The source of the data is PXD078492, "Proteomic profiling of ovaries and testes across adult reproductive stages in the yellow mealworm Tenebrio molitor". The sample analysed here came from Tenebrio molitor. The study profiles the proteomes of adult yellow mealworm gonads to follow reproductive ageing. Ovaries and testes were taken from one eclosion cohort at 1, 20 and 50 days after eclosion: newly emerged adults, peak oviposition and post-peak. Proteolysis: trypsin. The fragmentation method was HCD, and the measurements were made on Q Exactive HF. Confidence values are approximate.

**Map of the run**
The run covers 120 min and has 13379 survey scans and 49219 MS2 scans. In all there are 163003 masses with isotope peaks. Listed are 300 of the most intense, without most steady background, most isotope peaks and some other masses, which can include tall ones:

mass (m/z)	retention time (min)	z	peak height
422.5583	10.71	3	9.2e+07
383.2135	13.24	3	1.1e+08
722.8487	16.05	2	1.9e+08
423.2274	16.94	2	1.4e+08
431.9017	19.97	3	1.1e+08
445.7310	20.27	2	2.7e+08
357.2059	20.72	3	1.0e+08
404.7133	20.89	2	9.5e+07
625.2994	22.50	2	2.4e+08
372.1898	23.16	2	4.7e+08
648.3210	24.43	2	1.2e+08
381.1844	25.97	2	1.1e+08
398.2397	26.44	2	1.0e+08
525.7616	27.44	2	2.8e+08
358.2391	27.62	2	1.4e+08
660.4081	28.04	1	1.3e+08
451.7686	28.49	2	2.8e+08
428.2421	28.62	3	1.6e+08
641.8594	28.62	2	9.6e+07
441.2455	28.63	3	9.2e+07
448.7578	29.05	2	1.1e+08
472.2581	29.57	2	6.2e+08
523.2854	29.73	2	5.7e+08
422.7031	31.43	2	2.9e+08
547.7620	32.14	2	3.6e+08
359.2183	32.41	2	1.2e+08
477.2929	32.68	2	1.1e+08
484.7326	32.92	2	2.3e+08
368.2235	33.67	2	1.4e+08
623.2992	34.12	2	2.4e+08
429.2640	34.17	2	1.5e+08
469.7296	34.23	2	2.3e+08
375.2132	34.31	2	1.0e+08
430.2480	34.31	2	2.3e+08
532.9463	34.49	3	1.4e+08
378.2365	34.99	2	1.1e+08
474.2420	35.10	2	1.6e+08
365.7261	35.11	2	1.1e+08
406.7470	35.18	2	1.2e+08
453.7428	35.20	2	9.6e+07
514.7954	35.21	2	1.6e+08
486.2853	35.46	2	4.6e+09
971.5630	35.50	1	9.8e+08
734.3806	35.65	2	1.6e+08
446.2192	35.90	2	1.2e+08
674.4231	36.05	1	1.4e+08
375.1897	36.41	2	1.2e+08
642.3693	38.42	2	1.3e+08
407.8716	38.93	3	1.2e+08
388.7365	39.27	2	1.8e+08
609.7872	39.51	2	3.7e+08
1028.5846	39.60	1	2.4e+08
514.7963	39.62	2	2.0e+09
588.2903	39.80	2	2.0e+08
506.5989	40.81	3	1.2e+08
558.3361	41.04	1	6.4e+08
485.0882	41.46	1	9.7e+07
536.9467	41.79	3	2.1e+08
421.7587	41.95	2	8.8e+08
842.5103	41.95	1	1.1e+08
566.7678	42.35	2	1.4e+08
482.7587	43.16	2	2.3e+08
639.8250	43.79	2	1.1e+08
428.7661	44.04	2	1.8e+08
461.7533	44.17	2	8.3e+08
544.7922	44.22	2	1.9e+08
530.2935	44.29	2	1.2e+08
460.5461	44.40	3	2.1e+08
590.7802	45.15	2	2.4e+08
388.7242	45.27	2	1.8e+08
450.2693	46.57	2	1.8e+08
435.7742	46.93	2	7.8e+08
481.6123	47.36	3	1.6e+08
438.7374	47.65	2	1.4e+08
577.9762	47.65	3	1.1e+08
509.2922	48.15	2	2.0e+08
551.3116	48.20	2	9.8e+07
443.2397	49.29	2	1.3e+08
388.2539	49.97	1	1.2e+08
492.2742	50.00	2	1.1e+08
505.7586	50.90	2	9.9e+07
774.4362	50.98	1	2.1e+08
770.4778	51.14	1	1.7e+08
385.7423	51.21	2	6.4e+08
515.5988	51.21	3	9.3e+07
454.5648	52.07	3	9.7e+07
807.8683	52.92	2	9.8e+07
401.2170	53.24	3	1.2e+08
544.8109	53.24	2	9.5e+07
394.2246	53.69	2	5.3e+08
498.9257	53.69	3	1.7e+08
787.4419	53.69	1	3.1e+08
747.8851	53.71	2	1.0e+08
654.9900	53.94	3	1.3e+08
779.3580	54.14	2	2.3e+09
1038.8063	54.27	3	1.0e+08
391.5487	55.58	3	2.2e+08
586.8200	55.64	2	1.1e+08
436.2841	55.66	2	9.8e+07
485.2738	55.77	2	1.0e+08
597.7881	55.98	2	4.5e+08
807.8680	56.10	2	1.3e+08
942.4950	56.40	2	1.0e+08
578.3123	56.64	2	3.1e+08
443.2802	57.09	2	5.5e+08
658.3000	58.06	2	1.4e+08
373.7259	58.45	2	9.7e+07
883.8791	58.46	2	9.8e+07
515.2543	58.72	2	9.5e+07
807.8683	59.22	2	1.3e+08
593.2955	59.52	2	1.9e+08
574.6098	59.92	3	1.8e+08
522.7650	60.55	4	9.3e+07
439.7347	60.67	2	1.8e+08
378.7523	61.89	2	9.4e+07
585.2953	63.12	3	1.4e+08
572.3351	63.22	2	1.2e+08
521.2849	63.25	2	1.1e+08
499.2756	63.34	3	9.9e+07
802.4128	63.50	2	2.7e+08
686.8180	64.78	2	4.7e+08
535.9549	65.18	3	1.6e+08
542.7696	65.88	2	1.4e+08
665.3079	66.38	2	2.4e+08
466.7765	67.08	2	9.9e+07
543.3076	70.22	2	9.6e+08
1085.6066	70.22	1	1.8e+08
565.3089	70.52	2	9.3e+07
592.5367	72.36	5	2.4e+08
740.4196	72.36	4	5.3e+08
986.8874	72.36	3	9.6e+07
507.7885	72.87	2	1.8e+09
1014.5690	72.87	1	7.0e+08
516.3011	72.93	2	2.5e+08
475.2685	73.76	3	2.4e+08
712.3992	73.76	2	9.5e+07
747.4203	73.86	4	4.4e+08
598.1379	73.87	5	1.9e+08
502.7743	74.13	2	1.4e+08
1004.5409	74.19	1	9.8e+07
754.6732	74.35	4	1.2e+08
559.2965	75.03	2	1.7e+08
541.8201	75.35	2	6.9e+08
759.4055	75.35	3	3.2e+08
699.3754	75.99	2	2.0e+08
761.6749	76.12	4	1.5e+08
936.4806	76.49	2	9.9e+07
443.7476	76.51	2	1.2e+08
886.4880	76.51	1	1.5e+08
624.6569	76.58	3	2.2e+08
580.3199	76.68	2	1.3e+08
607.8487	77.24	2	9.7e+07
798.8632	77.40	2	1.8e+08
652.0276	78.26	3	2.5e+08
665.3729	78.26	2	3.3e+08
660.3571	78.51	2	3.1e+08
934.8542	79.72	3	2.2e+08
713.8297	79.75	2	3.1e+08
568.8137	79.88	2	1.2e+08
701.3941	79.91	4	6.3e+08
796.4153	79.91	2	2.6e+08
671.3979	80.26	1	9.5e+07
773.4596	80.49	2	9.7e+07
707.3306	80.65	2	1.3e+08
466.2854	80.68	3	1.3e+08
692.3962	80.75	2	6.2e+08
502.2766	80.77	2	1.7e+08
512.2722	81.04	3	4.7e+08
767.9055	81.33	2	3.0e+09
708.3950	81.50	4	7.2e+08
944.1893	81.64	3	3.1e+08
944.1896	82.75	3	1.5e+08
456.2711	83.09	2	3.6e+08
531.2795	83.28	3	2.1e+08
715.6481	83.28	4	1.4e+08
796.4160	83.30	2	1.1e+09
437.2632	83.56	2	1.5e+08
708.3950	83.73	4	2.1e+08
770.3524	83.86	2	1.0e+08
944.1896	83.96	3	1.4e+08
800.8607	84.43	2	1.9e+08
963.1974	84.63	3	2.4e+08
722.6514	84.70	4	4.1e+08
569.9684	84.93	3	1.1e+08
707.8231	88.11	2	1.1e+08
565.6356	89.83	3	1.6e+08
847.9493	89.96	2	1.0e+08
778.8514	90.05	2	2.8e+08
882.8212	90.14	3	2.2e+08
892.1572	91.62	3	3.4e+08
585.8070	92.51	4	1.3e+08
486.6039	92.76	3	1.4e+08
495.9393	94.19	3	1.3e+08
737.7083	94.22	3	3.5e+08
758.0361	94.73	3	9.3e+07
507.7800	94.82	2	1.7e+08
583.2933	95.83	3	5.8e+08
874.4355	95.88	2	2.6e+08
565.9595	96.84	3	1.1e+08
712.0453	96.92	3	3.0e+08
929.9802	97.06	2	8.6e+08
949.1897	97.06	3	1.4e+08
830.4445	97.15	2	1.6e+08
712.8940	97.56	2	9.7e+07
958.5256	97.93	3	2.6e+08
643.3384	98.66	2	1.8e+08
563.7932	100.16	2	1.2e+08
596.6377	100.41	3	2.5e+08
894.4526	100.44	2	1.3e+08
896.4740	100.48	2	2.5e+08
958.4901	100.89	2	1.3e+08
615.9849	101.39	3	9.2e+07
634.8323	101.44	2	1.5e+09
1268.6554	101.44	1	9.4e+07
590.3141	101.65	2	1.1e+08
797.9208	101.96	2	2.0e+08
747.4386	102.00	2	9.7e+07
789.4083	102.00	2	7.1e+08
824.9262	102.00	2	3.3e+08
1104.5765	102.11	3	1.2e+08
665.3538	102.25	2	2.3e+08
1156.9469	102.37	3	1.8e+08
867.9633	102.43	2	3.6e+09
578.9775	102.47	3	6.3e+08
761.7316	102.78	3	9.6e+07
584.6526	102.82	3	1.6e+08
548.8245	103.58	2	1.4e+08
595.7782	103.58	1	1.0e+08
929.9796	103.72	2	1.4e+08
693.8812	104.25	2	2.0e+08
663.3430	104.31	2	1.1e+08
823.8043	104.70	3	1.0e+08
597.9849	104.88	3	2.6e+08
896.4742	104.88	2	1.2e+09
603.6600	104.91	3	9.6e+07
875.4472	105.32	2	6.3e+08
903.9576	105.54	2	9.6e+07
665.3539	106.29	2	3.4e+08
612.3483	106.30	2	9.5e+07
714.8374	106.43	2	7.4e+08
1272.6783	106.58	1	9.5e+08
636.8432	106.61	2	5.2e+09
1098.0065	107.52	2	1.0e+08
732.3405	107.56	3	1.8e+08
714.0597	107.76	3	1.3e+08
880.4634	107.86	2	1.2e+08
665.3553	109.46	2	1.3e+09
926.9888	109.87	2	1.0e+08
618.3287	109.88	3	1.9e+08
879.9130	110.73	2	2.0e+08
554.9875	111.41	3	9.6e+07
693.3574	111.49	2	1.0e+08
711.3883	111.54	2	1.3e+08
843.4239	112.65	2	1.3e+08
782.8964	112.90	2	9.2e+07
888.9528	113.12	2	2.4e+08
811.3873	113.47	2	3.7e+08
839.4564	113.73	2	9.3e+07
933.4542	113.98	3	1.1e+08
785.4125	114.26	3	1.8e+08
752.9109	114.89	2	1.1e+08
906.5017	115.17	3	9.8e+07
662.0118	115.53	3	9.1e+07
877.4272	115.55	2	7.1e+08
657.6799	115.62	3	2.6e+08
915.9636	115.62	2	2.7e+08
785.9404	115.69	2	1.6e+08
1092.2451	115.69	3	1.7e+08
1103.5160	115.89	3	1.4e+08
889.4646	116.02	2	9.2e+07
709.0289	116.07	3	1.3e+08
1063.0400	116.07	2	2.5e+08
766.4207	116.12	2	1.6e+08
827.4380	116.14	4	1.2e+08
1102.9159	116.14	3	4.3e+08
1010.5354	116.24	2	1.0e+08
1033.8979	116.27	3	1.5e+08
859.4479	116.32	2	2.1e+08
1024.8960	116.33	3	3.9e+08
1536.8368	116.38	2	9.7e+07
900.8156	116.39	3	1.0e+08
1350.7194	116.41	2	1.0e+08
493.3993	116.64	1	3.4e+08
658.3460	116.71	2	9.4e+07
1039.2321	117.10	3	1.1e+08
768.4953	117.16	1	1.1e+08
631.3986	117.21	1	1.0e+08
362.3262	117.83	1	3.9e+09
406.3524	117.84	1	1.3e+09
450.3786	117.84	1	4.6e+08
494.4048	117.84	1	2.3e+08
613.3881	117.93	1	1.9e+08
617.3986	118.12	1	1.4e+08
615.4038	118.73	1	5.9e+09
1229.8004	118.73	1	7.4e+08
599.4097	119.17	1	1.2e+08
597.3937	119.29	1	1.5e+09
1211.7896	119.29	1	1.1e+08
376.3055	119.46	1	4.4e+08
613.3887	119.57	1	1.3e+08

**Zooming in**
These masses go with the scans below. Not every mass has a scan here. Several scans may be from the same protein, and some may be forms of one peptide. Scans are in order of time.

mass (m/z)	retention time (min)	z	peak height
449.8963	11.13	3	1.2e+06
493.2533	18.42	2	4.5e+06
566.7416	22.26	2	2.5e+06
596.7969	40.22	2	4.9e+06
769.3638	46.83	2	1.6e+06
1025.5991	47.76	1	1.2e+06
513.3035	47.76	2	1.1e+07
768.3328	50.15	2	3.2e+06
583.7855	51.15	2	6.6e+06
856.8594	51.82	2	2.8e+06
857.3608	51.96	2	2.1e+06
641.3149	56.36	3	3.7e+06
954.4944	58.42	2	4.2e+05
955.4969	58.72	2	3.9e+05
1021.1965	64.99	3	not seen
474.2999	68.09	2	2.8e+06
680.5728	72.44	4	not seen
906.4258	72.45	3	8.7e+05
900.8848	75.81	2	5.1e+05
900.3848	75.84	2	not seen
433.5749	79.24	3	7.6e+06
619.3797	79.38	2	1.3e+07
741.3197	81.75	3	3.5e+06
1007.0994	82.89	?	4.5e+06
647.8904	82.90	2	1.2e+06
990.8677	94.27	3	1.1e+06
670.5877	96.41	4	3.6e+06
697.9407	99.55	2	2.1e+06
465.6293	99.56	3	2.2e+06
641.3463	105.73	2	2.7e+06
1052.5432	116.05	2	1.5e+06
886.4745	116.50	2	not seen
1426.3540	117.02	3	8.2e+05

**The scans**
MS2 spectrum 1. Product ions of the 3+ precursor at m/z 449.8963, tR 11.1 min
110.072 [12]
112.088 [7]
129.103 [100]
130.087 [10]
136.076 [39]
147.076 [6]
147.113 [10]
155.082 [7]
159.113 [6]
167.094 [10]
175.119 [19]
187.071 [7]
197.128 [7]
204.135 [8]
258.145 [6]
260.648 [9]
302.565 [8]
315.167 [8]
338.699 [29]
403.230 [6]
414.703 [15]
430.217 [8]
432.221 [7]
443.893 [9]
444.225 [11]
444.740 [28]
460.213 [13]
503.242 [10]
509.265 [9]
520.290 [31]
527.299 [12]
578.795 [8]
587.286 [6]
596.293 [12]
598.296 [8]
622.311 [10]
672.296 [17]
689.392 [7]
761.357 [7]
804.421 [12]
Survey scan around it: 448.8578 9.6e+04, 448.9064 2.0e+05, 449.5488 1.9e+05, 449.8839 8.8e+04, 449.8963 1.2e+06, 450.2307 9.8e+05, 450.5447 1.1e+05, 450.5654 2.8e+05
Peaks accounted for: 175.119 = y1, 520.290 = y4, 260.648 = y4^2, 338.699 = y5^2, 444.740 = y7^2, 509.265 = y8^2, 460.213 = b4, 672.296 = b6, 414.703 = b7^2, 587.286 = b10^2, 578.795 = y9-NH3^2, 622.311 = y10-NH3^2, 147.076 = a2, 432.221 = a4, 443.893 = prec-H2O^3, 444.225 = prec-NH3^3, 112.088 = imm R-NH3
Match: SSREPDRPFTR (99%)
Source protein: Eukaryotic translation initiation factor 4B (GEV33_013931, A0A8J6H7N4)

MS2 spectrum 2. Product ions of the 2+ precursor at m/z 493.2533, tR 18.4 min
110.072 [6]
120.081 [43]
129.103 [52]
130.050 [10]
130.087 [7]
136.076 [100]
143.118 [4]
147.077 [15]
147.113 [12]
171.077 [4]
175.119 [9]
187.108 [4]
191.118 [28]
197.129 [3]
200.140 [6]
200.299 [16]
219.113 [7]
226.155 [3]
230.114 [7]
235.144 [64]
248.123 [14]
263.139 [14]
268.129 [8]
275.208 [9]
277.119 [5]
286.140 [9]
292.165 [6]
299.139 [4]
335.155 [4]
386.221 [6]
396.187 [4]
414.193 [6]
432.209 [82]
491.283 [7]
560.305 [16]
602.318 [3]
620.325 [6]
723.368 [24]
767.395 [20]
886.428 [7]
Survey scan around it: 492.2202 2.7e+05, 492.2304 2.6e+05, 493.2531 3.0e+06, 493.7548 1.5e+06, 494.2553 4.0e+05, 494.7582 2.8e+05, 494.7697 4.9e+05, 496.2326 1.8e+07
Peaks accounted for: 147.113 = y1, 275.208 = y2, 491.283 = y4, 620.325 = y5, 767.395 = y6, 219.113 = b2, 129.103 = y1-H2O, 130.087 = y1-NH3, 602.318 = y5-H2O, 191.118 = a2, 120.081 = imm F
Match: AFFETDKK (90%)
Source protein: Tr-type G domain-containing protein (GEV33_010866, A0A8J6L5T1)

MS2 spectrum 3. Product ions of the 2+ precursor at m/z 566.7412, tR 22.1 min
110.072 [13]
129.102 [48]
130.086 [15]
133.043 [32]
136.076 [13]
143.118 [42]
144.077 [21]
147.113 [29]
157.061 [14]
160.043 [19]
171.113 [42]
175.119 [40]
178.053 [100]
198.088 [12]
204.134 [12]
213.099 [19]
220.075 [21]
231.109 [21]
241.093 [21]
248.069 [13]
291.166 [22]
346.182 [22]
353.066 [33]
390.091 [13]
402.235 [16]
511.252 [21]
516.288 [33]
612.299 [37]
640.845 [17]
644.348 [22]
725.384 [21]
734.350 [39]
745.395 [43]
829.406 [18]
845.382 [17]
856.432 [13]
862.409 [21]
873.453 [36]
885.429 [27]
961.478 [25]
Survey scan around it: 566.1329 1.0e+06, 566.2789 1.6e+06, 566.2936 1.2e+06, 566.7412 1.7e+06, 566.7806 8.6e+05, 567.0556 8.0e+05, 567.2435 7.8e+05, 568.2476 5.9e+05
Peaks accounted for: 147.113 = y1, 204.134 = y2, 291.166 = y3, 511.252 = y5, 612.299 = y6, 725.384 = y7, 248.069 = b2, 129.102 = y1-H2O, 130.086 = y1-NH3, 390.091 = b3-H2O, 133.043 = a1, 220.075 = a2, 136.076 = imm Y
Match: C[+57.0215]SC[+57.0215]LTGYSGK (99%)
Source protein: Basement membrane-specific heparan sulfate proteoglycan core protein (GEV33_012193, A0A8J6HA11)
Probable second peptide in the scan: AVVQSNMGPTK (2+, m/z 566.29): 171.113 = b2, 402.235 = y4, 734.350 = y7, 862.409 = y8, 961.478 = y9

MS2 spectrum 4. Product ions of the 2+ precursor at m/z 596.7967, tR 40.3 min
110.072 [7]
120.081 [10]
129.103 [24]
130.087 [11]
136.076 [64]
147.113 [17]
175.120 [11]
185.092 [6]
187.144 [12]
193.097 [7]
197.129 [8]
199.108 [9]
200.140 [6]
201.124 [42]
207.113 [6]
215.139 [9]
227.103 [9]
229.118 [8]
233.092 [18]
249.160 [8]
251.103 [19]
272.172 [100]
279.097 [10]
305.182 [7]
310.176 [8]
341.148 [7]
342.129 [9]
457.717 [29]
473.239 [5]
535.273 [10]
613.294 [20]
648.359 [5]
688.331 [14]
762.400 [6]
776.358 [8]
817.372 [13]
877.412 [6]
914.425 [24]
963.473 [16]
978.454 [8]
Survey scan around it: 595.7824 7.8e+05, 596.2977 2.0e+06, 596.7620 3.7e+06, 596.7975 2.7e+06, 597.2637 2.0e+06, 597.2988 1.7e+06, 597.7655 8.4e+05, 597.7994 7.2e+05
Peaks accounted for: 175.120 = y1, 272.172 = y2, 613.294 = y5, 776.358 = y6, 877.412 = y7, 978.454 = y8, 215.139 = b2, 197.129 = b2-H2O, 187.144 = a2, 199.108 = int. PE-CO, 227.103 = int. PE, 342.129 = int. PED, 136.076 = imm Y
Match: ITTTYPEDPR (99%)
Source protein: Spondin-1 (GEV33_013497, A0A8J6H6S7)
Probable second peptide in the scan: YDPENTYYK (2+, m/z 596.76): 147.113 = y1, 279.097 = b2, 310.176 = y2, 473.239 = y3, 688.331 = y5, 817.372 = y6, 914.425 = y7

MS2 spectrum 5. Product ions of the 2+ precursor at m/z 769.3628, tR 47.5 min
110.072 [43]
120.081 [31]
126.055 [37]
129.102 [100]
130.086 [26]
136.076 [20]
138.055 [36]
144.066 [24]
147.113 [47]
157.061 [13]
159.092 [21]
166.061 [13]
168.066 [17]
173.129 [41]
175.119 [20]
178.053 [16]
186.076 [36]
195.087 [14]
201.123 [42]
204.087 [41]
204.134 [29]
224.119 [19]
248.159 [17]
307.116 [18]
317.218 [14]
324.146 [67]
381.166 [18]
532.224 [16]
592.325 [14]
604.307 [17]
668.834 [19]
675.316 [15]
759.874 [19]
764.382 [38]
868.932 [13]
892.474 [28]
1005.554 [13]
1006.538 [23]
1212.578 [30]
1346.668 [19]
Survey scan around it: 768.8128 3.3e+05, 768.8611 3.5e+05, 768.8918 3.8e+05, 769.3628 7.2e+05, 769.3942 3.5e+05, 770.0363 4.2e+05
Peaks accounted for: 147.113 = y1, 248.159 = y2, 1212.578 = y11, 675.316 = y12^2, 324.146 = b2, 381.166 = b3, 129.102 = y1-H2O, 130.086 = y1-NH3, 110.072 = imm H, 120.081 = imm F, 159.092 = imm W
Match: WHGVTESDTFQTK selected as M+2 (85%); or none of these (15%)
Source protein: Spondin-1 (GEV33_013497, A0A8J6H6S7)

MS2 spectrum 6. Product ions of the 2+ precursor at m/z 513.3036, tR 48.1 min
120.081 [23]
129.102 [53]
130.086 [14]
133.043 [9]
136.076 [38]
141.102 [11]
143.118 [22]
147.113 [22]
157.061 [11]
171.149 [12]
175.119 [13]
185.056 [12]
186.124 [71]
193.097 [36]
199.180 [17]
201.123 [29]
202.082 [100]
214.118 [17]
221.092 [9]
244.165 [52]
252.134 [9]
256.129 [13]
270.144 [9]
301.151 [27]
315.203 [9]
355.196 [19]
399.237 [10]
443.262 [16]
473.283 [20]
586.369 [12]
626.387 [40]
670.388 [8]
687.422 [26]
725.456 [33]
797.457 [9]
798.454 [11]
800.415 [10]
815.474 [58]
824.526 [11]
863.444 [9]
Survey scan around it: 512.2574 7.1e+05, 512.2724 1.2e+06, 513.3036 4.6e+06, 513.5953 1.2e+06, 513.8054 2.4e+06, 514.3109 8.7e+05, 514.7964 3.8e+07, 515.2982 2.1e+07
Peaks accounted for: 147.113 = y1, 244.165 = y2, 315.203 = y3, 626.387 = y6, 725.456 = y7, 824.526 = y8, 202.082 = b2, 301.151 = b3, 129.102 = y1-H2O, 130.086 = y1-NH3, 185.056 = b2-NH3, 252.134 = int. PTA-H2O, 270.144 = int. PTA
Match: SNVVLPTAPK (99%)
Source protein: Eukaryotic translation initiation factor 4B (GEV33_013931, A0A8J6H7N4)

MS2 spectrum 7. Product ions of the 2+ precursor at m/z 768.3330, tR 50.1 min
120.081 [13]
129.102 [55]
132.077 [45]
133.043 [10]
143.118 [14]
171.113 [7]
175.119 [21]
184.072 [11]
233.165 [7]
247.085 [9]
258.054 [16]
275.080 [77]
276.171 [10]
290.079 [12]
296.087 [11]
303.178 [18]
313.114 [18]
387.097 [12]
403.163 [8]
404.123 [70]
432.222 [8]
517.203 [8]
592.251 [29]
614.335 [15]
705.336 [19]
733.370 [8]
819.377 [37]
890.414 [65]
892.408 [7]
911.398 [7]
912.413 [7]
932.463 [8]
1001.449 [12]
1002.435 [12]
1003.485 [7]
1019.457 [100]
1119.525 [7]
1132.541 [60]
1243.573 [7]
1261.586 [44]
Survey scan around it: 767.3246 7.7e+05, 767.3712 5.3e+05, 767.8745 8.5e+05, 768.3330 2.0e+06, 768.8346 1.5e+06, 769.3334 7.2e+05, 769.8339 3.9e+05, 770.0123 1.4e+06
Peaks accounted for: 175.119 = y1, 303.178 = y2, 432.222 = y3, 592.251 = y4, 705.336 = y5, 819.377 = y6, 890.414 = y7, 1019.457 = y8, 1132.541 = y9, 1261.586 = y10, 275.080 = b2, 404.123 = b3, 517.203 = b4, 1001.449 = y8-H2O, 1002.435 = y8-NH3, 1243.573 = y10-H2O, 258.054 = b2-NH3, 387.097 = b3-NH3, 247.085 = a2, 290.079 = int. C[+57.0215]E, 403.163 = int. C[+57.0215]EI, 133.043 = imm C(cam)
Match: NC[+57.0215]EIEANLC[+57.0215]EQR (99%)
Source protein: Basement membrane-specific heparan sulfate proteoglycan core protein (GEV33_012193, A0A8J6HA11)

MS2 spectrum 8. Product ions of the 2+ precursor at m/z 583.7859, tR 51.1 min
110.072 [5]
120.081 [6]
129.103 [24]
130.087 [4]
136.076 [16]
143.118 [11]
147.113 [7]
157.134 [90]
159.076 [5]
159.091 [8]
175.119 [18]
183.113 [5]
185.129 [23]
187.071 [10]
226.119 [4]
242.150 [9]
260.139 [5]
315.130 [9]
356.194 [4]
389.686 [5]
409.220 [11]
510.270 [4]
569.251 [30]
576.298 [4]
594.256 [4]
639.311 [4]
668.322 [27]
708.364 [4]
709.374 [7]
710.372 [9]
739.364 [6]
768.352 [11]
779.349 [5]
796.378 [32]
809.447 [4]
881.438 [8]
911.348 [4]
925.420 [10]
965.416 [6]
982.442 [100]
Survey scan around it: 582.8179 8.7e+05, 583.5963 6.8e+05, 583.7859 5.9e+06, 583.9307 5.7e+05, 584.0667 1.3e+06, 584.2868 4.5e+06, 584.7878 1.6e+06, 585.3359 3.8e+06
Peaks accounted for: 175.119 = y1, 409.220 = y3, 569.251 = y4, 668.322 = y5, 796.378 = y6, 925.420 = y7, 982.442 = y8, 185.129 = b2, 242.150 = b3, 779.349 = y6-NH3, 389.686 = y6-H2O^2, 965.416 = y8-NH3, 157.134 = a2, 159.076 = int. GE-CO, 187.071 = int. GE, 315.130 = int. GEQ, 120.081 = imm F
Match: AIGEQVC[+57.0215]SFR (99%)
Source protein: Uncharacterized protein (GEV33_003193, A0A8J6HSU5)

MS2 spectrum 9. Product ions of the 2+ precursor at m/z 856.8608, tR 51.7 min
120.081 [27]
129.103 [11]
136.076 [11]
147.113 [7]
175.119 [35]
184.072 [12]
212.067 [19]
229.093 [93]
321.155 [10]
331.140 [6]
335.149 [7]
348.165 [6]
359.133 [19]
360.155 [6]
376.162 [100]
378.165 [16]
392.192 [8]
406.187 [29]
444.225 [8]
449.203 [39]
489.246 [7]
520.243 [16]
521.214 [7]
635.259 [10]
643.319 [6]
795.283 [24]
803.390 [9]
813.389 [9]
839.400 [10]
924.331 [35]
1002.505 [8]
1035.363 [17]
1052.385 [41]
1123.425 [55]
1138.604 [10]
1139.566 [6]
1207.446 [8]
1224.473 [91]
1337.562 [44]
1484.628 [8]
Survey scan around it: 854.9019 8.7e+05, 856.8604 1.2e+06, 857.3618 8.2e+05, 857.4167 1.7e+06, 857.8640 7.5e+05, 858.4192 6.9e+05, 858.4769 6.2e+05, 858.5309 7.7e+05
Peaks accounted for: 175.119 = y1, 335.149 = y2, 406.187 = y3, 521.214 = y4, 635.259 = y5, 795.283 = y6, 924.331 = y7, 1052.385 = y8, 1123.425 = y9, 1224.473 = y10, 1337.562 = y11, 1484.628 = y12, 229.093 = b2, 376.162 = b3, 489.246 = b4, 1035.363 = y8-NH3, 1207.446 = y10-NH3, 212.067 = b2-NH3, 359.133 = b3-NH3, 643.319 = b6-H2O, 348.165 = a3, 120.081 = imm F
Match: NNFLTAQEC[+57.0215]NDAC[+57.0215]R (99%)
Source protein: Spondin-1 (GEV33_013497, A0A8J6H6S7)

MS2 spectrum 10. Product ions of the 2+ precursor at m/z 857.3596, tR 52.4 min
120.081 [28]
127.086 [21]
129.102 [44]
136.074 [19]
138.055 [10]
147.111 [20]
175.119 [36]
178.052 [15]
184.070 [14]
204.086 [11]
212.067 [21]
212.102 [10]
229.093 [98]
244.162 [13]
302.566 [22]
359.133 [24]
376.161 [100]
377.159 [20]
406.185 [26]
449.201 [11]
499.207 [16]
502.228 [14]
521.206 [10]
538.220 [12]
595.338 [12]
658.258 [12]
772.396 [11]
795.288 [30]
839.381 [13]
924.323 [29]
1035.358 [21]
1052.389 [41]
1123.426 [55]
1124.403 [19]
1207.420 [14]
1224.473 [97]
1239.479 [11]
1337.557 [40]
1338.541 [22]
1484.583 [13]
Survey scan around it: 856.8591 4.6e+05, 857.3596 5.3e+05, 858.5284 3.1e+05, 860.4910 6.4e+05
Peaks accounted for: 175.119 = y1, 406.185 = y3, 795.288 = y6, 924.323 = y7, 1052.389 = y8, 1123.426 = y9, 1224.473 = y10, 1337.557 = y11, 229.093 = b2, 376.161 = b3, 1035.358 = y8-NH3, 212.067 = b2-NH3, 359.133 = b3-NH3, 120.081 = imm F
Match: NNFLTAQEC[+57.0215]NDAC[+57.0215]R selected as M+1 (99%)
Source protein: Spondin-1 (GEV33_013497, A0A8J6H6S7)

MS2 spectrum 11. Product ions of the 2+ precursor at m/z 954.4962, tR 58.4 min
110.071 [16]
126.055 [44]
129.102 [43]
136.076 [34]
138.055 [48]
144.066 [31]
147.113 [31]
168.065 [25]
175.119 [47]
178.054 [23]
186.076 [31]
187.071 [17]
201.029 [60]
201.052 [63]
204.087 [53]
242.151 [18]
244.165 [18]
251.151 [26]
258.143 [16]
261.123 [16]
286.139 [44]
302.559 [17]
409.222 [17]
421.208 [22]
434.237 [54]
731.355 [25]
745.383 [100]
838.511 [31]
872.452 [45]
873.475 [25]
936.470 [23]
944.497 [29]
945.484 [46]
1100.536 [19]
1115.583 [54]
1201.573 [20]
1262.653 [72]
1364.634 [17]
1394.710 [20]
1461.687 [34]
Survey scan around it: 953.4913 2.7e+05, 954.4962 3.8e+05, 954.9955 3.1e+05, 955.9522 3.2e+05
Peaks accounted for: 175.119 = y1, 434.237 = y4, 745.383 = y7, 873.475 = y8, 1115.583 = y11, 1262.653 = y12, 258.143 = b3, 945.484 = prec-H2O^2
Match: VASSTSIFGNAKPVDTSAR (90%)
Source protein: Eukaryotic translation initiation factor 4B (GEV33_013931, A0A8J6H7N4)

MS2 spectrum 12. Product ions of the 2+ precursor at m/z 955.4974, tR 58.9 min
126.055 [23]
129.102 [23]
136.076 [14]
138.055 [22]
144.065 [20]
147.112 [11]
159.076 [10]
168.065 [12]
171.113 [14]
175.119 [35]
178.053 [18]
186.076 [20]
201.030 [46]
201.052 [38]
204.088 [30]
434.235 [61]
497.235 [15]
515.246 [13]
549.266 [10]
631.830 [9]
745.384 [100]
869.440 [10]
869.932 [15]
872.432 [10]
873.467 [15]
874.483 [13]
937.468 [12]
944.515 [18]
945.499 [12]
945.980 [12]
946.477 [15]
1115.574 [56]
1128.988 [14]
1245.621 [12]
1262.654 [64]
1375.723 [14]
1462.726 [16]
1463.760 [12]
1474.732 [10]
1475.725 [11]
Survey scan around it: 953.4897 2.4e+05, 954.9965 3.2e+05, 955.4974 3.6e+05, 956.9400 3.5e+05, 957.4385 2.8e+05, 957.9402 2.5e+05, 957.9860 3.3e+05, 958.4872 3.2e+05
Peaks accounted for: 175.119 = y1, 434.235 = y4, 549.266 = y5, 745.384 = y7, 873.467 = y8, 944.515 = y9, 1115.574 = y11, 1262.654 = y12, 631.830 = y12^2, 1375.723 = y13, 869.440 = y17^2, 171.113 = b2, 1474.732 = b15, 1245.621 = y12-NH3, 515.246 = b6-H2O, 946.477 = b10-H2O, 945.499 = prec-H2O^2, 945.980 = prec-NH3^2, 159.076 = int. AS, 1475.725 = b15+i
Match: VASSTSIFGNAKPVDTSAR selected as M+2 (99%)
Source protein: Eukaryotic translation initiation factor 4B (GEV33_013931, A0A8J6H7N4)

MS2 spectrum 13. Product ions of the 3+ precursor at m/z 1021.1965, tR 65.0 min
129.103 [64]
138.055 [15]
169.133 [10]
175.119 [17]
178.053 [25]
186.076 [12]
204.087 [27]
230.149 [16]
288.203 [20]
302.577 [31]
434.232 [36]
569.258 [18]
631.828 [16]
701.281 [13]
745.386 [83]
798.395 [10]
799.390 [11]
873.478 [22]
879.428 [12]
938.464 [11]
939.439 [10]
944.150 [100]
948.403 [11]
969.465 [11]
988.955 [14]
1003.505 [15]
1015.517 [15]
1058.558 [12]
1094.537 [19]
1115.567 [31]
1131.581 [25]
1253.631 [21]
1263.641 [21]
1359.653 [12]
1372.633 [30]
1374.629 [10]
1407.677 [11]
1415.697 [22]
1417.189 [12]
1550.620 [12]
Peaks accounted for: 175.119 = y1, 434.232 = y4, 745.386 = y7, 873.478 = y8, 1058.558 = y10, 1115.567 = y11, 631.828 = y12^2, 1131.581 = y22^2, 1415.697 = y27^2, 230.149 = b2, 798.395 = b7, 569.258 = int. PVENE
Match: TKPVENEPEKVASSTSIFGNAKPVDTSAR selected as M+2 (90%)
Source protein: Eukaryotic translation initiation factor 4B (GEV33_013931, A0A8J6H7N4)

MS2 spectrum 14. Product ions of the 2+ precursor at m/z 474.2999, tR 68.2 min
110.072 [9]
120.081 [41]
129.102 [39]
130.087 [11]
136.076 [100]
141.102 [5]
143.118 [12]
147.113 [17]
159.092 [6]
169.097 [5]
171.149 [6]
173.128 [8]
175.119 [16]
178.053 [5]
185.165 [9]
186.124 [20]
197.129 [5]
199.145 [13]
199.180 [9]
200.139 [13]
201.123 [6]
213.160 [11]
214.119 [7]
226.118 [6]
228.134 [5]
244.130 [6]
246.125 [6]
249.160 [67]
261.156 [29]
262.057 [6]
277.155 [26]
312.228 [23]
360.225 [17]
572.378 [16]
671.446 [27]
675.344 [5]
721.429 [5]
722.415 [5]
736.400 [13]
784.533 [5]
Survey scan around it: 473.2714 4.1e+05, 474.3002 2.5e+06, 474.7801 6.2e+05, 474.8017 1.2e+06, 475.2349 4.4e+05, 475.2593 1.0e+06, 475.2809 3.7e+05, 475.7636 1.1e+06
Peaks accounted for: 147.113 = y1, 261.156 = y2, 360.225 = y3, 572.378 = y5, 671.446 = y6, 784.533 = y7, 277.155 = b2, 129.102 = y1-H2O, 130.087 = y1-NH3, 244.130 = y2-NH3, 249.160 = a2, 171.149 = int. VV-CO, 185.165 = int. LV-CO, 186.124 = int. VN-CO, 199.145 = int. VV, 213.160 = int. LV, 214.119 = int. VN, 312.228 = int. LVV, 136.076 = imm Y
Match: YLVVLVNK (99%)
Source protein: Tr-type G domain-containing protein (GEV33_010866, A0A8J6L5T1)

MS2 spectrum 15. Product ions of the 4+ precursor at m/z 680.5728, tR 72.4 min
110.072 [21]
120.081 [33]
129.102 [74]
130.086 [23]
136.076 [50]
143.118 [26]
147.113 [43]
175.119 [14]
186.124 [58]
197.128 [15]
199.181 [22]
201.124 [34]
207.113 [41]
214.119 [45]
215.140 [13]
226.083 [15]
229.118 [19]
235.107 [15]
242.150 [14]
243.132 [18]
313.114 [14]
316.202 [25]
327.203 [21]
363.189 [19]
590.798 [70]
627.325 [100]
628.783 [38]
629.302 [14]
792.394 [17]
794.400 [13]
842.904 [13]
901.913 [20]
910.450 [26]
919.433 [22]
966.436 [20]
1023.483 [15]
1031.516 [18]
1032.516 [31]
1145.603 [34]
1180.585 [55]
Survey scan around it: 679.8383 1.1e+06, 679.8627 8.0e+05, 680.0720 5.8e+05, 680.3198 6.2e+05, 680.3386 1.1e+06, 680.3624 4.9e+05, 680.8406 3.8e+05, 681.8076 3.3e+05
Peaks accounted for: 147.113 = y1, 794.400 = y6, 901.913 = y15^2, 966.436 = y16^2, 129.102 = y1-H2O, 130.086 = y1-NH3, 226.083 = b2-H2O, 313.114 = b3-H2O, 120.081 = imm F, 136.076 = imm Y
Match: ENSLDIIEGSNDKYTNEDQEKFK selected as M+3 (60%); or none of these (40%)
Source protein: Spondin-1 (GEV33_013497, A0A8J6H6S7), if the peptide is right

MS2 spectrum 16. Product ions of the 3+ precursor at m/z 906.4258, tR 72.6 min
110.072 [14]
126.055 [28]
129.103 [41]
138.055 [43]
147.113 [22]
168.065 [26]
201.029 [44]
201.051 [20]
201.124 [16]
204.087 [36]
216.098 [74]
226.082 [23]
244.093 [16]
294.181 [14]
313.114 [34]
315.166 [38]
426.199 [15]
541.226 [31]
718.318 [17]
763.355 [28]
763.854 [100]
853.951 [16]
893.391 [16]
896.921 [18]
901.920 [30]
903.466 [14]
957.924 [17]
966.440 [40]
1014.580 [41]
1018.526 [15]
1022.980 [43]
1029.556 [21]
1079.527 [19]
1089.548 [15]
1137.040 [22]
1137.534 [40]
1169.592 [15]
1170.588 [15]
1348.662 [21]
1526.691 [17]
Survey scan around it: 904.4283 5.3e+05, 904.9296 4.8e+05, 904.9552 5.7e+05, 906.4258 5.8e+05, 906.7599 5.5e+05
Peaks accounted for: 147.113 = y1, 294.181 = y2, 901.920 = y15^2, 966.440 = y16^2, 1022.980 = y17^2, 1079.527 = y18^2, 1137.040 = y19^2, 244.093 = b2, 129.103 = y1-H2O, 1526.691 = y12-H2O, 763.854 = y12-H2O^2, 893.391 = y15-NH3^2, 957.924 = y16-NH3^2, 226.082 = b2-H2O, 313.114 = b3-H2O, 426.199 = b4-H2O, 541.226 = b5-H2O, 216.098 = a2, 201.124 = int. SL, 315.166 = int. NSL, 1137.534 = y19^2+i
Match: ENSLDIIEGSNDKYTNEDQEKFK selected as M+1 (90%)
Source protein: Spondin-1 (GEV33_013497, A0A8J6H6S7)

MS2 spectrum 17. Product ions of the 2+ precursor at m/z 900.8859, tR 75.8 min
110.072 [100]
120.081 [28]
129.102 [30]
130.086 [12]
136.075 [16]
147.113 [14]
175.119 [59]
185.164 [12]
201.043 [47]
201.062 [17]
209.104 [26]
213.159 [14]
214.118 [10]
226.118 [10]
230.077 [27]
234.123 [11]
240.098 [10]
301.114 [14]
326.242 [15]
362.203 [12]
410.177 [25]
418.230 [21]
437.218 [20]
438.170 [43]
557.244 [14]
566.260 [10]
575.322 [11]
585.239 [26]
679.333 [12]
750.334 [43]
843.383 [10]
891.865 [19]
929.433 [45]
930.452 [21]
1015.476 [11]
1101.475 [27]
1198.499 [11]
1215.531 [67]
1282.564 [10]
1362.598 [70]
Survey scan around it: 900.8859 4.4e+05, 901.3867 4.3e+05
Peaks accounted for: 175.119 = y1, 437.218 = y3, 566.260 = y4, 679.333 = y5, 929.433 = y7, 1101.475 = y9, 1215.531 = y10, 1362.598 = y11, 750.334 = y12^2, 230.077 = b2, 301.114 = b3, 438.170 = b4, 585.239 = b5, 1198.499 = y10-NH3, 410.177 = a4, 557.244 = a5, 891.865 = prec-NH3^2, 209.104 = int. AH, 110.072 = imm H, 120.081 = imm F, 136.075 = imm Y
Match: NDAHFNGDSYLEFDR selected as M+1 (99%)
Source protein: Basement membrane-specific heparan sulfate proteoglycan core protein (GEV33_012193, A0A8J6HA11)

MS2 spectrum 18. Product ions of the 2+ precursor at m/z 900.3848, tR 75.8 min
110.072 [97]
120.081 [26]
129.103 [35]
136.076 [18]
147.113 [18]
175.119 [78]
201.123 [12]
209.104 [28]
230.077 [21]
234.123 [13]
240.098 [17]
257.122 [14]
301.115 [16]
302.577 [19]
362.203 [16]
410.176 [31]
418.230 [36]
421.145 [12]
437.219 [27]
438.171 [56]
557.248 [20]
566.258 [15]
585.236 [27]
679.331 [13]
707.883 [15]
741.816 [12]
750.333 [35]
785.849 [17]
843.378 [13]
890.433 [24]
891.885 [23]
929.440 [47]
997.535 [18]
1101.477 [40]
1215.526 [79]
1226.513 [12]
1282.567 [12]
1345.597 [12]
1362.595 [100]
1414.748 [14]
Peaks accounted for: 175.119 = y1, 437.219 = y3, 566.258 = y4, 679.331 = y5, 929.440 = y7, 1101.477 = y9, 1215.526 = y10, 1362.595 = y11, 750.333 = y12^2, 785.849 = y13^2, 843.378 = y14^2, 230.077 = b2, 301.115 = b3, 438.171 = b4, 585.236 = b5, 741.816 = y12-NH3^2, 421.145 = b4-NH3, 410.176 = a4, 557.248 = a5, 891.885 = prec-NH3^2, 209.104 = int. AH, 110.072 = imm H, 120.081 = imm F, 136.076 = imm Y
Match: NDAHFNGDSYLEFDR (99%)
Source protein: Basement membrane-specific heparan sulfate proteoglycan core protein (GEV33_012193, A0A8J6HA11)

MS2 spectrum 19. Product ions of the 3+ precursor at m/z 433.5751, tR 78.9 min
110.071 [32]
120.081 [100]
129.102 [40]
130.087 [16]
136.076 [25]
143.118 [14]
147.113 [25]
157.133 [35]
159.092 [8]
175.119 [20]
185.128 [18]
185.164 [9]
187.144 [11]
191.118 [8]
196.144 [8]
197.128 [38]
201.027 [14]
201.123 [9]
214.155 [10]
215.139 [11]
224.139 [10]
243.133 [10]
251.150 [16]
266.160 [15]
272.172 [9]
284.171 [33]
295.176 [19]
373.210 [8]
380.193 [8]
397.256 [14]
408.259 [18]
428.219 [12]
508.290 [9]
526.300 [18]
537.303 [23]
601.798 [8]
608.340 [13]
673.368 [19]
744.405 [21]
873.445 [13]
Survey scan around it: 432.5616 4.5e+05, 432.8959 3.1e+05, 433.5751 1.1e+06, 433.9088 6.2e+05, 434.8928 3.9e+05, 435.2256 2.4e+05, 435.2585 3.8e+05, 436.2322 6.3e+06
Peaks accounted for: 147.113 = y1, 284.171 = y2, 397.256 = y3, 526.300 = y4, 673.368 = y5, 744.405 = y6, 873.445 = y7, 129.102 = y1-H2O, 130.087 = y1-NH3, 266.160 = y2-H2O, 508.290 = y4-H2O, 428.219 = y7-H2O^2, 224.139 = b2-H2O, 295.176 = b3-H2O, 408.259 = b4-H2O, 537.303 = b5-H2O, 608.340 = b6-H2O, 214.155 = a2, 157.133 = int. LA-CO, 185.128 = int. LA, 215.139 = int. LE-CO, 243.133 = int. LE, 251.150 = int. IH, 380.193 = int. EIH, 110.071 = imm H, 120.081 = imm F
Match: QLALEAFEIHK (99%)
Source protein: ADP-ribosylhydrolase ARH3 (GEV33_000891, A0A8J6LH81)

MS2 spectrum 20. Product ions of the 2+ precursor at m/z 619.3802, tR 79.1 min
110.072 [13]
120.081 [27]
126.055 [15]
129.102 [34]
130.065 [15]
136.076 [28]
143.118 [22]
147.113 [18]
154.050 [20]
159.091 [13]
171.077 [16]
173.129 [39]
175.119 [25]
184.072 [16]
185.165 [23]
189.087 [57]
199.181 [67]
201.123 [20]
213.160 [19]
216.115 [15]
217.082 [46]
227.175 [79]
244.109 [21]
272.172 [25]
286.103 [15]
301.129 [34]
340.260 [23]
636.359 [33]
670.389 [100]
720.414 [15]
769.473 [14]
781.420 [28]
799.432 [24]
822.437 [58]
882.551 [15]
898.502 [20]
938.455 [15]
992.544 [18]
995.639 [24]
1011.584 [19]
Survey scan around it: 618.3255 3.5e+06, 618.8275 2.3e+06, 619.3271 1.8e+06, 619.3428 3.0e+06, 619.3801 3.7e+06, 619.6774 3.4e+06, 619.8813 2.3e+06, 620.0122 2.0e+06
Peaks accounted for: 147.113 = y1, 670.389 = y6, 799.432 = y7, 898.502 = y8, 1011.584 = y9, 227.175 = b2, 340.260 = b3, 129.102 = y1-H2O, 781.420 = y7-H2O, 199.181 = a2
Match: LLLVEPGLQQK (99%)
Source protein: Spondin-1 (GEV33_013497, A0A8J6H6S7)

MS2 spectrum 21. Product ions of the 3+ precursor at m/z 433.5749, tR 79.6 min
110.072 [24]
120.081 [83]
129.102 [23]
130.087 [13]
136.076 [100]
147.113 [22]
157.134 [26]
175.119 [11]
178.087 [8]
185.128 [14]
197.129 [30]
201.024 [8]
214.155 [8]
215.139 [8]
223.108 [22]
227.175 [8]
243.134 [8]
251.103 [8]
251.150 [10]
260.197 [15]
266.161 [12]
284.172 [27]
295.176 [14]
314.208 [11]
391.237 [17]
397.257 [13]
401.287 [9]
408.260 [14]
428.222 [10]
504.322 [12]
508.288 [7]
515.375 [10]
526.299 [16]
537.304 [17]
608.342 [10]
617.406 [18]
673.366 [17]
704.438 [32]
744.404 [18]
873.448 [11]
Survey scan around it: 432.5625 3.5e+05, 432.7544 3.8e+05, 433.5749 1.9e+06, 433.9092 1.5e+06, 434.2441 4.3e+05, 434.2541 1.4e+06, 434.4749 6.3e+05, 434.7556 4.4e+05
Same precursor as scan 19. The peaks in common include scan 19's y1, y2, y3, y4, y5, y6 and y7.
Peaks accounted for: 147.113 = y1, 284.172 = y2, 397.257 = y3, 526.299 = y4, 673.366 = y5, 744.404 = y6, 873.448 = y7, 129.102 = y1-H2O, 130.087 = y1-NH3, 266.161 = y2-H2O, 508.288 = y4-H2O, 428.222 = y7-H2O^2, 295.176 = b3-H2O, 408.260 = b4-H2O, 537.304 = b5-H2O, 608.342 = b6-H2O, 214.155 = a2, 157.134 = int. LA-CO, 185.128 = int. LA, 215.139 = int. LE-CO, 243.134 = int. LE, 251.150 = int. IH, 110.072 = imm H, 120.081 = imm F
Match: QLALEAFEIHK (99%)
Source protein: ADP-ribosylhydrolase ARH3 (GEV33_000891, A0A8J6LH81)

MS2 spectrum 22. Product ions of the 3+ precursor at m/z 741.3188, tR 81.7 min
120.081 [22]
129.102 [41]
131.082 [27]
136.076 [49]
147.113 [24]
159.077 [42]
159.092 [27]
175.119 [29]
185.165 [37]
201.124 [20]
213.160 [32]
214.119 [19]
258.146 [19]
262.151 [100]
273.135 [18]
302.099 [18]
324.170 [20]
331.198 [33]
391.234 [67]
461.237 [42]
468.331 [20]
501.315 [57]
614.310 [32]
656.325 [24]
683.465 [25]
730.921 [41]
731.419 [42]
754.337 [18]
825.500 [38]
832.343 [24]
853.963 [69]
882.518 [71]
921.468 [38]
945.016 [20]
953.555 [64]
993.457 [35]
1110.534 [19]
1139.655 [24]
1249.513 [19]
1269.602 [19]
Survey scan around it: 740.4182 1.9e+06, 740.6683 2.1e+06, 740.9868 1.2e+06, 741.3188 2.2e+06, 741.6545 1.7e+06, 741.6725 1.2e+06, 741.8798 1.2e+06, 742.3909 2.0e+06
Peaks accounted for: 175.119 = y1, 262.151 = y2, 754.337 = y6, 1249.513 = y10, 832.343 = y14^2, 159.077 = b2, 258.146 = b3, 131.082 = a2, 136.076 = imm Y, 159.092 = imm W
Match: SAVNWADEVEDNHDVYDSR selected as M+1 (90%)
Source protein: Eukaryotic translation initiation factor 4B (GEV33_013931, A0A8J6H7N4)

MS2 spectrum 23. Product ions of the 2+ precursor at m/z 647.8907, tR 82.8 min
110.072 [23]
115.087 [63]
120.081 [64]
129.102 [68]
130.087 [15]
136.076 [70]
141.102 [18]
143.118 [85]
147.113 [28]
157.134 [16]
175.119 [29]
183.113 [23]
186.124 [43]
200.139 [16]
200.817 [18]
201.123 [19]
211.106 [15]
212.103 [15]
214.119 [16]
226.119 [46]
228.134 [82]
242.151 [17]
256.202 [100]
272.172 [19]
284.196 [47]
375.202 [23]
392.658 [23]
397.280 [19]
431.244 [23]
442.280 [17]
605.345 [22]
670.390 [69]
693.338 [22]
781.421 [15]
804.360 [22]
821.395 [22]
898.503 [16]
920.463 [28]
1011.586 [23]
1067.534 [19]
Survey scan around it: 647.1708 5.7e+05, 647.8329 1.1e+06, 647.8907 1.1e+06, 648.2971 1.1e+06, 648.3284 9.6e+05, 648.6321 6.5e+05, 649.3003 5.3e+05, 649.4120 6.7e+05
Peaks accounted for: 147.113 = y1, 670.390 = y6, 898.503 = y8, 1011.586 = y9, 284.196 = b2, 397.280 = b3, 129.102 = y1-H2O, 130.087 = y1-NH3, 781.421 = y7-H2O, 143.118 = a1, 256.202 = a2
Match: [+57.0215]-LLLVEPGLQQK (35%); or none of these (65%)
Source protein: Spondin-1 (GEV33_013497, A0A8J6H6S7), if the peptide is right

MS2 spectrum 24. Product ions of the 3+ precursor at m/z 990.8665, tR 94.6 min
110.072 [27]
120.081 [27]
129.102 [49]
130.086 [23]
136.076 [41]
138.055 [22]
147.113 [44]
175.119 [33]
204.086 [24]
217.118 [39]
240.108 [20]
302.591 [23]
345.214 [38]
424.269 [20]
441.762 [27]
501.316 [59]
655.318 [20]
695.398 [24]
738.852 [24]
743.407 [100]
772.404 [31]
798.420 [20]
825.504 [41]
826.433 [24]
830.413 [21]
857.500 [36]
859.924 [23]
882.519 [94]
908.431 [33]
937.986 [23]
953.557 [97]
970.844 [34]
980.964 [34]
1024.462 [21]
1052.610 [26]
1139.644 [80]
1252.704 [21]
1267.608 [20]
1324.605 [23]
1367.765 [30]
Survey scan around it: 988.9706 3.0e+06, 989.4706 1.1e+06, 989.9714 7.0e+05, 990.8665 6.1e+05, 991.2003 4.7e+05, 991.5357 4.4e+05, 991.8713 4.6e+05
Peaks accounted for: none
Match: unassigned

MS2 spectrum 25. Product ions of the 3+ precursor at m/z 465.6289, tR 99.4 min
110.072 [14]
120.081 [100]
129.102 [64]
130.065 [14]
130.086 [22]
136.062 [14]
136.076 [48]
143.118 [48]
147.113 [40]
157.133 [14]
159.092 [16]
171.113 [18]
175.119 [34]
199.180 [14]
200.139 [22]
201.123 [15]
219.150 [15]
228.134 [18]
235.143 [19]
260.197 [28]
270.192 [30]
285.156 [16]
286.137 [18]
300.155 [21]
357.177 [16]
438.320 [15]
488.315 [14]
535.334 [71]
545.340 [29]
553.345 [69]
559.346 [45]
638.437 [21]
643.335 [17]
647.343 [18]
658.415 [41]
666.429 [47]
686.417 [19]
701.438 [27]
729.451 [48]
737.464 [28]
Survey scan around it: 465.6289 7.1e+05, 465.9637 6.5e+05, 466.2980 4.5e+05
Peaks accounted for: 147.113 = y1, 260.197 = y2, 559.346 = y5, 658.415 = y6, 729.451 = y7, 270.192 = b2, 553.345 = b5, 666.429 = b6, 737.464 = b7, 129.102 = y1-H2O, 130.086 = y1-NH3, 175.119 = b3-H2O^2, 535.334 = b5-H2O, 638.437 = a6, 143.118 = int. AV-CO, 171.113 = int. AV, 201.123 = int. SL, 286.137 = int. VAD, 300.155 = int. ADI, 357.177 = int. AVAD
Match: RLPVSLAVADIIK (99%)
Source protein: ADP-ribosylhydrolase ARH3 (GEV33_000891, A0A8J6LH81)

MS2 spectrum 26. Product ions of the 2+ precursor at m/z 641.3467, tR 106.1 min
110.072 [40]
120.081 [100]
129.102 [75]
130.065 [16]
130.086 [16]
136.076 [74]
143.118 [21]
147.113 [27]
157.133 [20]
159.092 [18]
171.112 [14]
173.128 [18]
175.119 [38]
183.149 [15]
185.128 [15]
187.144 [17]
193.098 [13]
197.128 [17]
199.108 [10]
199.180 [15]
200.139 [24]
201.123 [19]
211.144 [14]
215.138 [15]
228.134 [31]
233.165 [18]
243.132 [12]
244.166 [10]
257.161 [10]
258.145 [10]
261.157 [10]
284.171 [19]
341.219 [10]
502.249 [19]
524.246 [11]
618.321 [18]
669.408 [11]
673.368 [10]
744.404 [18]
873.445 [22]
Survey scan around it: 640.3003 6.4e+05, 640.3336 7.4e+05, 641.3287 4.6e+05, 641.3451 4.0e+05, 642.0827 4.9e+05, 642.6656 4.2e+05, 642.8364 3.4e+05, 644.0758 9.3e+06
Relative to scan 21, the neutral mass is about 17.02 Da lighter. The peaks in common include that scan's y1, y2, y5, y6 and y7.
Peaks accounted for: 147.113 = y1, 284.171 = y2, 673.368 = y5, 744.404 = y6, 873.445 = y7, 129.102 = y1-H2O, 130.086 = y1-NH3, 197.128 = a2, 110.072 = imm H, 120.081 = imm F
Match: [-17.0265]-QLALEAFEIHK (99%)
Source protein: ADP-ribosylhydrolase ARH3 (GEV33_000891, A0A8J6LH81)

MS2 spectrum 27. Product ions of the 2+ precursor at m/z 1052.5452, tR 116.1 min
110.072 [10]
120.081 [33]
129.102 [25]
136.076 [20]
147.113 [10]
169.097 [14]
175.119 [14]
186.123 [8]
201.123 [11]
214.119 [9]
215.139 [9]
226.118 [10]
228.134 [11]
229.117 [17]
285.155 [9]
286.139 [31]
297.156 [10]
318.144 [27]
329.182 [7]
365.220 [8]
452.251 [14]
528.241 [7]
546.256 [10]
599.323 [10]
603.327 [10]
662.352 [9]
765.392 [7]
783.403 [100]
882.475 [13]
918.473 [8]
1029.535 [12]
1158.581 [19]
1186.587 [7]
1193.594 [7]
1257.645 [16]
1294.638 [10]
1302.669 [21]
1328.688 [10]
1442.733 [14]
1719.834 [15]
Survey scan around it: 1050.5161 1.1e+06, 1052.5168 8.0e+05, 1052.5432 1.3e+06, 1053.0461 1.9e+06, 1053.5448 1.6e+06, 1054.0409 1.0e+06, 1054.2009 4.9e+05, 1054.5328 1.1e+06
Peaks accounted for: 147.113 = y1, 365.220 = y3, 452.251 = y4, 599.323 = y5, 783.403 = y7, 882.475 = y8, 1029.535 = y9, 1158.581 = y10, 1257.645 = y11, 1328.688 = y12, 1442.733 = y13, 662.352 = b6, 129.102 = y1-H2O, 201.123 = y2-NH3, 765.392 = y7-H2O, 318.144 = b3-H2O, 546.256 = b5-NH3, 186.123 = int. NV-CO, 214.119 = int. NV, 215.139 = int. TL, 228.134 = int. LN, 229.117 = int. VE, 285.155 = int. VNA, 329.182 = int. TLN, 120.081 = imm F
Match: FSTLNVNAVEFVPSFSFAK (99%)
Source protein: Tr-type G domain-containing protein (GEV33_010866, A0A8J6L5T1)

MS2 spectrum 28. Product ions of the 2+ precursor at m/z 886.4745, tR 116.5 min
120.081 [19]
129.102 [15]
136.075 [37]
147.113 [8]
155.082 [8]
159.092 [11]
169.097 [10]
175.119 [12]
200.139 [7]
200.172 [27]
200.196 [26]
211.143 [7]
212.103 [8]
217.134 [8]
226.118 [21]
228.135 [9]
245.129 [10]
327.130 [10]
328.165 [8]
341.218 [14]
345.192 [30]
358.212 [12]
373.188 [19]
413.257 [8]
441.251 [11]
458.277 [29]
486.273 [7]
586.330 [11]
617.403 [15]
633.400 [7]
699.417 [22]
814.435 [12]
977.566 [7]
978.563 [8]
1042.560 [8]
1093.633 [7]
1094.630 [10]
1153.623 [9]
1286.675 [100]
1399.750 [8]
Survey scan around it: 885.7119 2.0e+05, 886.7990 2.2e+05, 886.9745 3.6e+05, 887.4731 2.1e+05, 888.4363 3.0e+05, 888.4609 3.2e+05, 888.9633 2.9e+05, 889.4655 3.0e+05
Peaks accounted for: 175.119 = y1, 586.330 = y5, 699.417 = y6, 814.435 = y7, 1042.560 = y9, 1286.675 = y11, 1399.750 = y12, 155.082 = b2, 226.118 = b3, 373.188 = b4, 486.273 = b5, 345.192 = a4, 458.277 = a5, 169.097 = int. PA, 200.139 = int. LN-CO, 211.143 = int. IP, 217.134 = int. PF-CO, 228.135 = int. LN, 245.129 = int. PF, 358.212 = int. FIP, 120.081 = imm F
Match: GPAFIPFIDDLPSLNR (99%)
Source protein: Tr-type G domain-containing protein (GEV33_010866, A0A8J6L5T1)

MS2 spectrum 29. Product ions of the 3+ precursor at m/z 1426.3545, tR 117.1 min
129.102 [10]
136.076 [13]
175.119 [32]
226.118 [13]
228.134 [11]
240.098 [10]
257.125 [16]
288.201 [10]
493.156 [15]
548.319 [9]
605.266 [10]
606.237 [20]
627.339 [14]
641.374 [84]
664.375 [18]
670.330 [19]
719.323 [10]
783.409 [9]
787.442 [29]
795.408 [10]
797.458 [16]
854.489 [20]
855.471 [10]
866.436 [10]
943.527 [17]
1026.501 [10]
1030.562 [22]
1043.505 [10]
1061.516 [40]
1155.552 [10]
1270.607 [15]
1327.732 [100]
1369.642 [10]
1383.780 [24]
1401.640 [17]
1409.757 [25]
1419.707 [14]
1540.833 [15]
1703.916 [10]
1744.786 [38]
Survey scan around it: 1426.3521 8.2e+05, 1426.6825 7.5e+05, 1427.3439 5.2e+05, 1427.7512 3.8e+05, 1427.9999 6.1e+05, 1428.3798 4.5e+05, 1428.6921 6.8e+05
Peaks accounted for: 175.119 = y1, 670.330 = y5, 783.409 = y6, 1026.501 = y8, 1155.552 = y9, 1369.642 = y11, 1744.786 = y14, 493.156 = b4, 606.237 = b5, 719.323 = b6, 1061.516 = b9, 1401.640 = b12, 1043.505 = b9-H2O, 1419.707 = prec-H2O^3, 136.076 = imm Y
Match: DFDDIIDKVPQDPPFIAYLTNLPYDVDENEISNFFR selected as M+2 (85%); or none of these (15%)
Source protein: Eukaryotic translation initiation factor 4B (GEV33_013931, A0A8J6H7N4)

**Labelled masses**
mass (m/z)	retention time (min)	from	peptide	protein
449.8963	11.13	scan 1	SSREPDRPFTR	Eukaryotic translation initiation factor 4B (A0A8J6H7N4)
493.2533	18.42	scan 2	AFFETDKK	Tr-type G domain-containing protein (A0A8J6L5T1)
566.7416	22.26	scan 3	C[+57.0215]SC[+57.0215]LTGYSGK	Basement membrane-specific heparan sulfate proteoglycan core protein (A0A8J6HA11)
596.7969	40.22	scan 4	ITTTYPEDPR	Spondin-1 (A0A8J6H6S7)
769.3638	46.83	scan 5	WHGVTESDTFQTK selected as M+2	Spondin-1 (A0A8J6H6S7)
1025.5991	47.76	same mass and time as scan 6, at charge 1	SNVVLPTAPK	Eukaryotic translation initiation factor 4B (A0A8J6H7N4)
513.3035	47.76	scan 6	SNVVLPTAPK	Eukaryotic translation initiation factor 4B (A0A8J6H7N4)
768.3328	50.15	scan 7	NC[+57.0215]EIEANLC[+57.0215]EQR	Basement membrane-specific heparan sulfate proteoglycan core protein (A0A8J6HA11)
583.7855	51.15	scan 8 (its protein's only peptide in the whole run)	AIGEQVC[+57.0215]SFR	Uncharacterized protein (A0A8J6HSU5) (rests on one peptide)
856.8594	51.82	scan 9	NNFLTAQEC[+57.0215]NDAC[+57.0215]R	Spondin-1 (A0A8J6H6S7)
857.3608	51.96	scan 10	NNFLTAQEC[+57.0215]NDAC[+57.0215]R selected as M+1	Spondin-1 (A0A8J6H6S7)
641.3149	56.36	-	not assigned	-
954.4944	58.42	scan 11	VASSTSIFGNAKPVDTSAR	Eukaryotic translation initiation factor 4B (A0A8J6H7N4)
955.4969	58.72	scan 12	VASSTSIFGNAKPVDTSAR selected as M+2	Eukaryotic translation initiation factor 4B (A0A8J6H7N4)
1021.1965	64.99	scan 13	TKPVENEPEKVASSTSIFGNAKPVDTSAR selected as M+2	Eukaryotic translation initiation factor 4B (A0A8J6H7N4)
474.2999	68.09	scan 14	YLVVLVNK	Tr-type G domain-containing protein (A0A8J6L5T1)
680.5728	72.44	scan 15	ENSLDIIEGSNDKYTNEDQEKFK selected as M+3 (uncertain)	Spondin-1 (A0A8J6H6S7), if the peptide is right
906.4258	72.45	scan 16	ENSLDIIEGSNDKYTNEDQEKFK selected as M+1	Spondin-1 (A0A8J6H6S7)
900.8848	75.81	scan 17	NDAHFNGDSYLEFDR selected as M+1	Basement membrane-specific heparan sulfate proteoglycan core protein (A0A8J6HA11)
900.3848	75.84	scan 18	NDAHFNGDSYLEFDR	Basement membrane-specific heparan sulfate proteoglycan core protein (A0A8J6HA11)
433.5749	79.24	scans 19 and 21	QLALEAFEIHK	ADP-ribosylhydrolase ARH3 (A0A8J6LH81)
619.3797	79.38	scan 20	LLLVEPGLQQK	Spondin-1 (A0A8J6H6S7)
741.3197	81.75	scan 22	SAVNWADEVEDNHDVYDSR selected as M+1	Eukaryotic translation initiation factor 4B (A0A8J6H7N4)
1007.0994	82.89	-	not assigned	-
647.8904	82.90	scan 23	[+57.0215]-LLLVEPGLQQK (only a guess)	Spondin-1 (A0A8J6H6S7), if the peptide is right
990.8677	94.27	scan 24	not assigned	-
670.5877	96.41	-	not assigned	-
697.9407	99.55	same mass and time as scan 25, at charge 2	RLPVSLAVADIIK	ADP-ribosylhydrolase ARH3 (A0A8J6LH81)
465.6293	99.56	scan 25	RLPVSLAVADIIK	ADP-ribosylhydrolase ARH3 (A0A8J6LH81)
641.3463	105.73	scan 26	[-17.0265]-QLALEAFEIHK	ADP-ribosylhydrolase ARH3 (A0A8J6LH81)
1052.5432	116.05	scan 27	FSTLNVNAVEFVPSFSFAK	Tr-type G domain-containing protein (A0A8J6L5T1)
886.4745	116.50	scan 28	GPAFIPFIDDLPSLNR	Tr-type G domain-containing protein (A0A8J6L5T1)
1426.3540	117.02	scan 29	DFDDIIDKVPQDPPFIAYLTNLPYDVDENEISNFFR selected as M+2	Eukaryotic translation initiation factor 4B (A0A8J6H7N4)

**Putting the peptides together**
- Scans 1, 6, 11, 12, 13, 22 and 29: 6 peptides of Eukaryotic translation initiation factor 4B (GEV33_013931, A0A8J6H7N4). These scans cover residues 970-988, 992-1001, 1005-1040, 1208-1218 and 1286-1314 of its 2724 residues.
- Scans 2, 14, 27 and 28: 4 peptides of Tr-type G domain-containing protein (GEV33_010866, A0A8J6L5T1). These scans cover residues 33-51, 299-306, 368-375 and 437-452 of its 596 residues.
- Scans 3, 7, 17 and 18: 3 peptides of Basement membrane-specific heparan sulfate proteoglycan core protein (GEV33_012193, A0A8J6HA11). These scans cover residues 3560-3581 and 3618-3632 of its 4231 residues.
- Scans 4, 5, 9, 10, 16 and 20: 5 peptides of Spondin-1 (GEV33_013497, A0A8J6H6S7). These scans cover residues 1021-1030, 1247-1257, 1325-1338, 1619-1631 and 1649-1671 of its 3822 residues. Scans 15 and 23 may belong here too.
- Scans 19, 21, 25 and 26: 2 peptides of ADP-ribosylhydrolase ARH3 (GEV33_000891, A0A8J6LH81). These scans cover residues 36-46 and 453-465 of its 497 residues.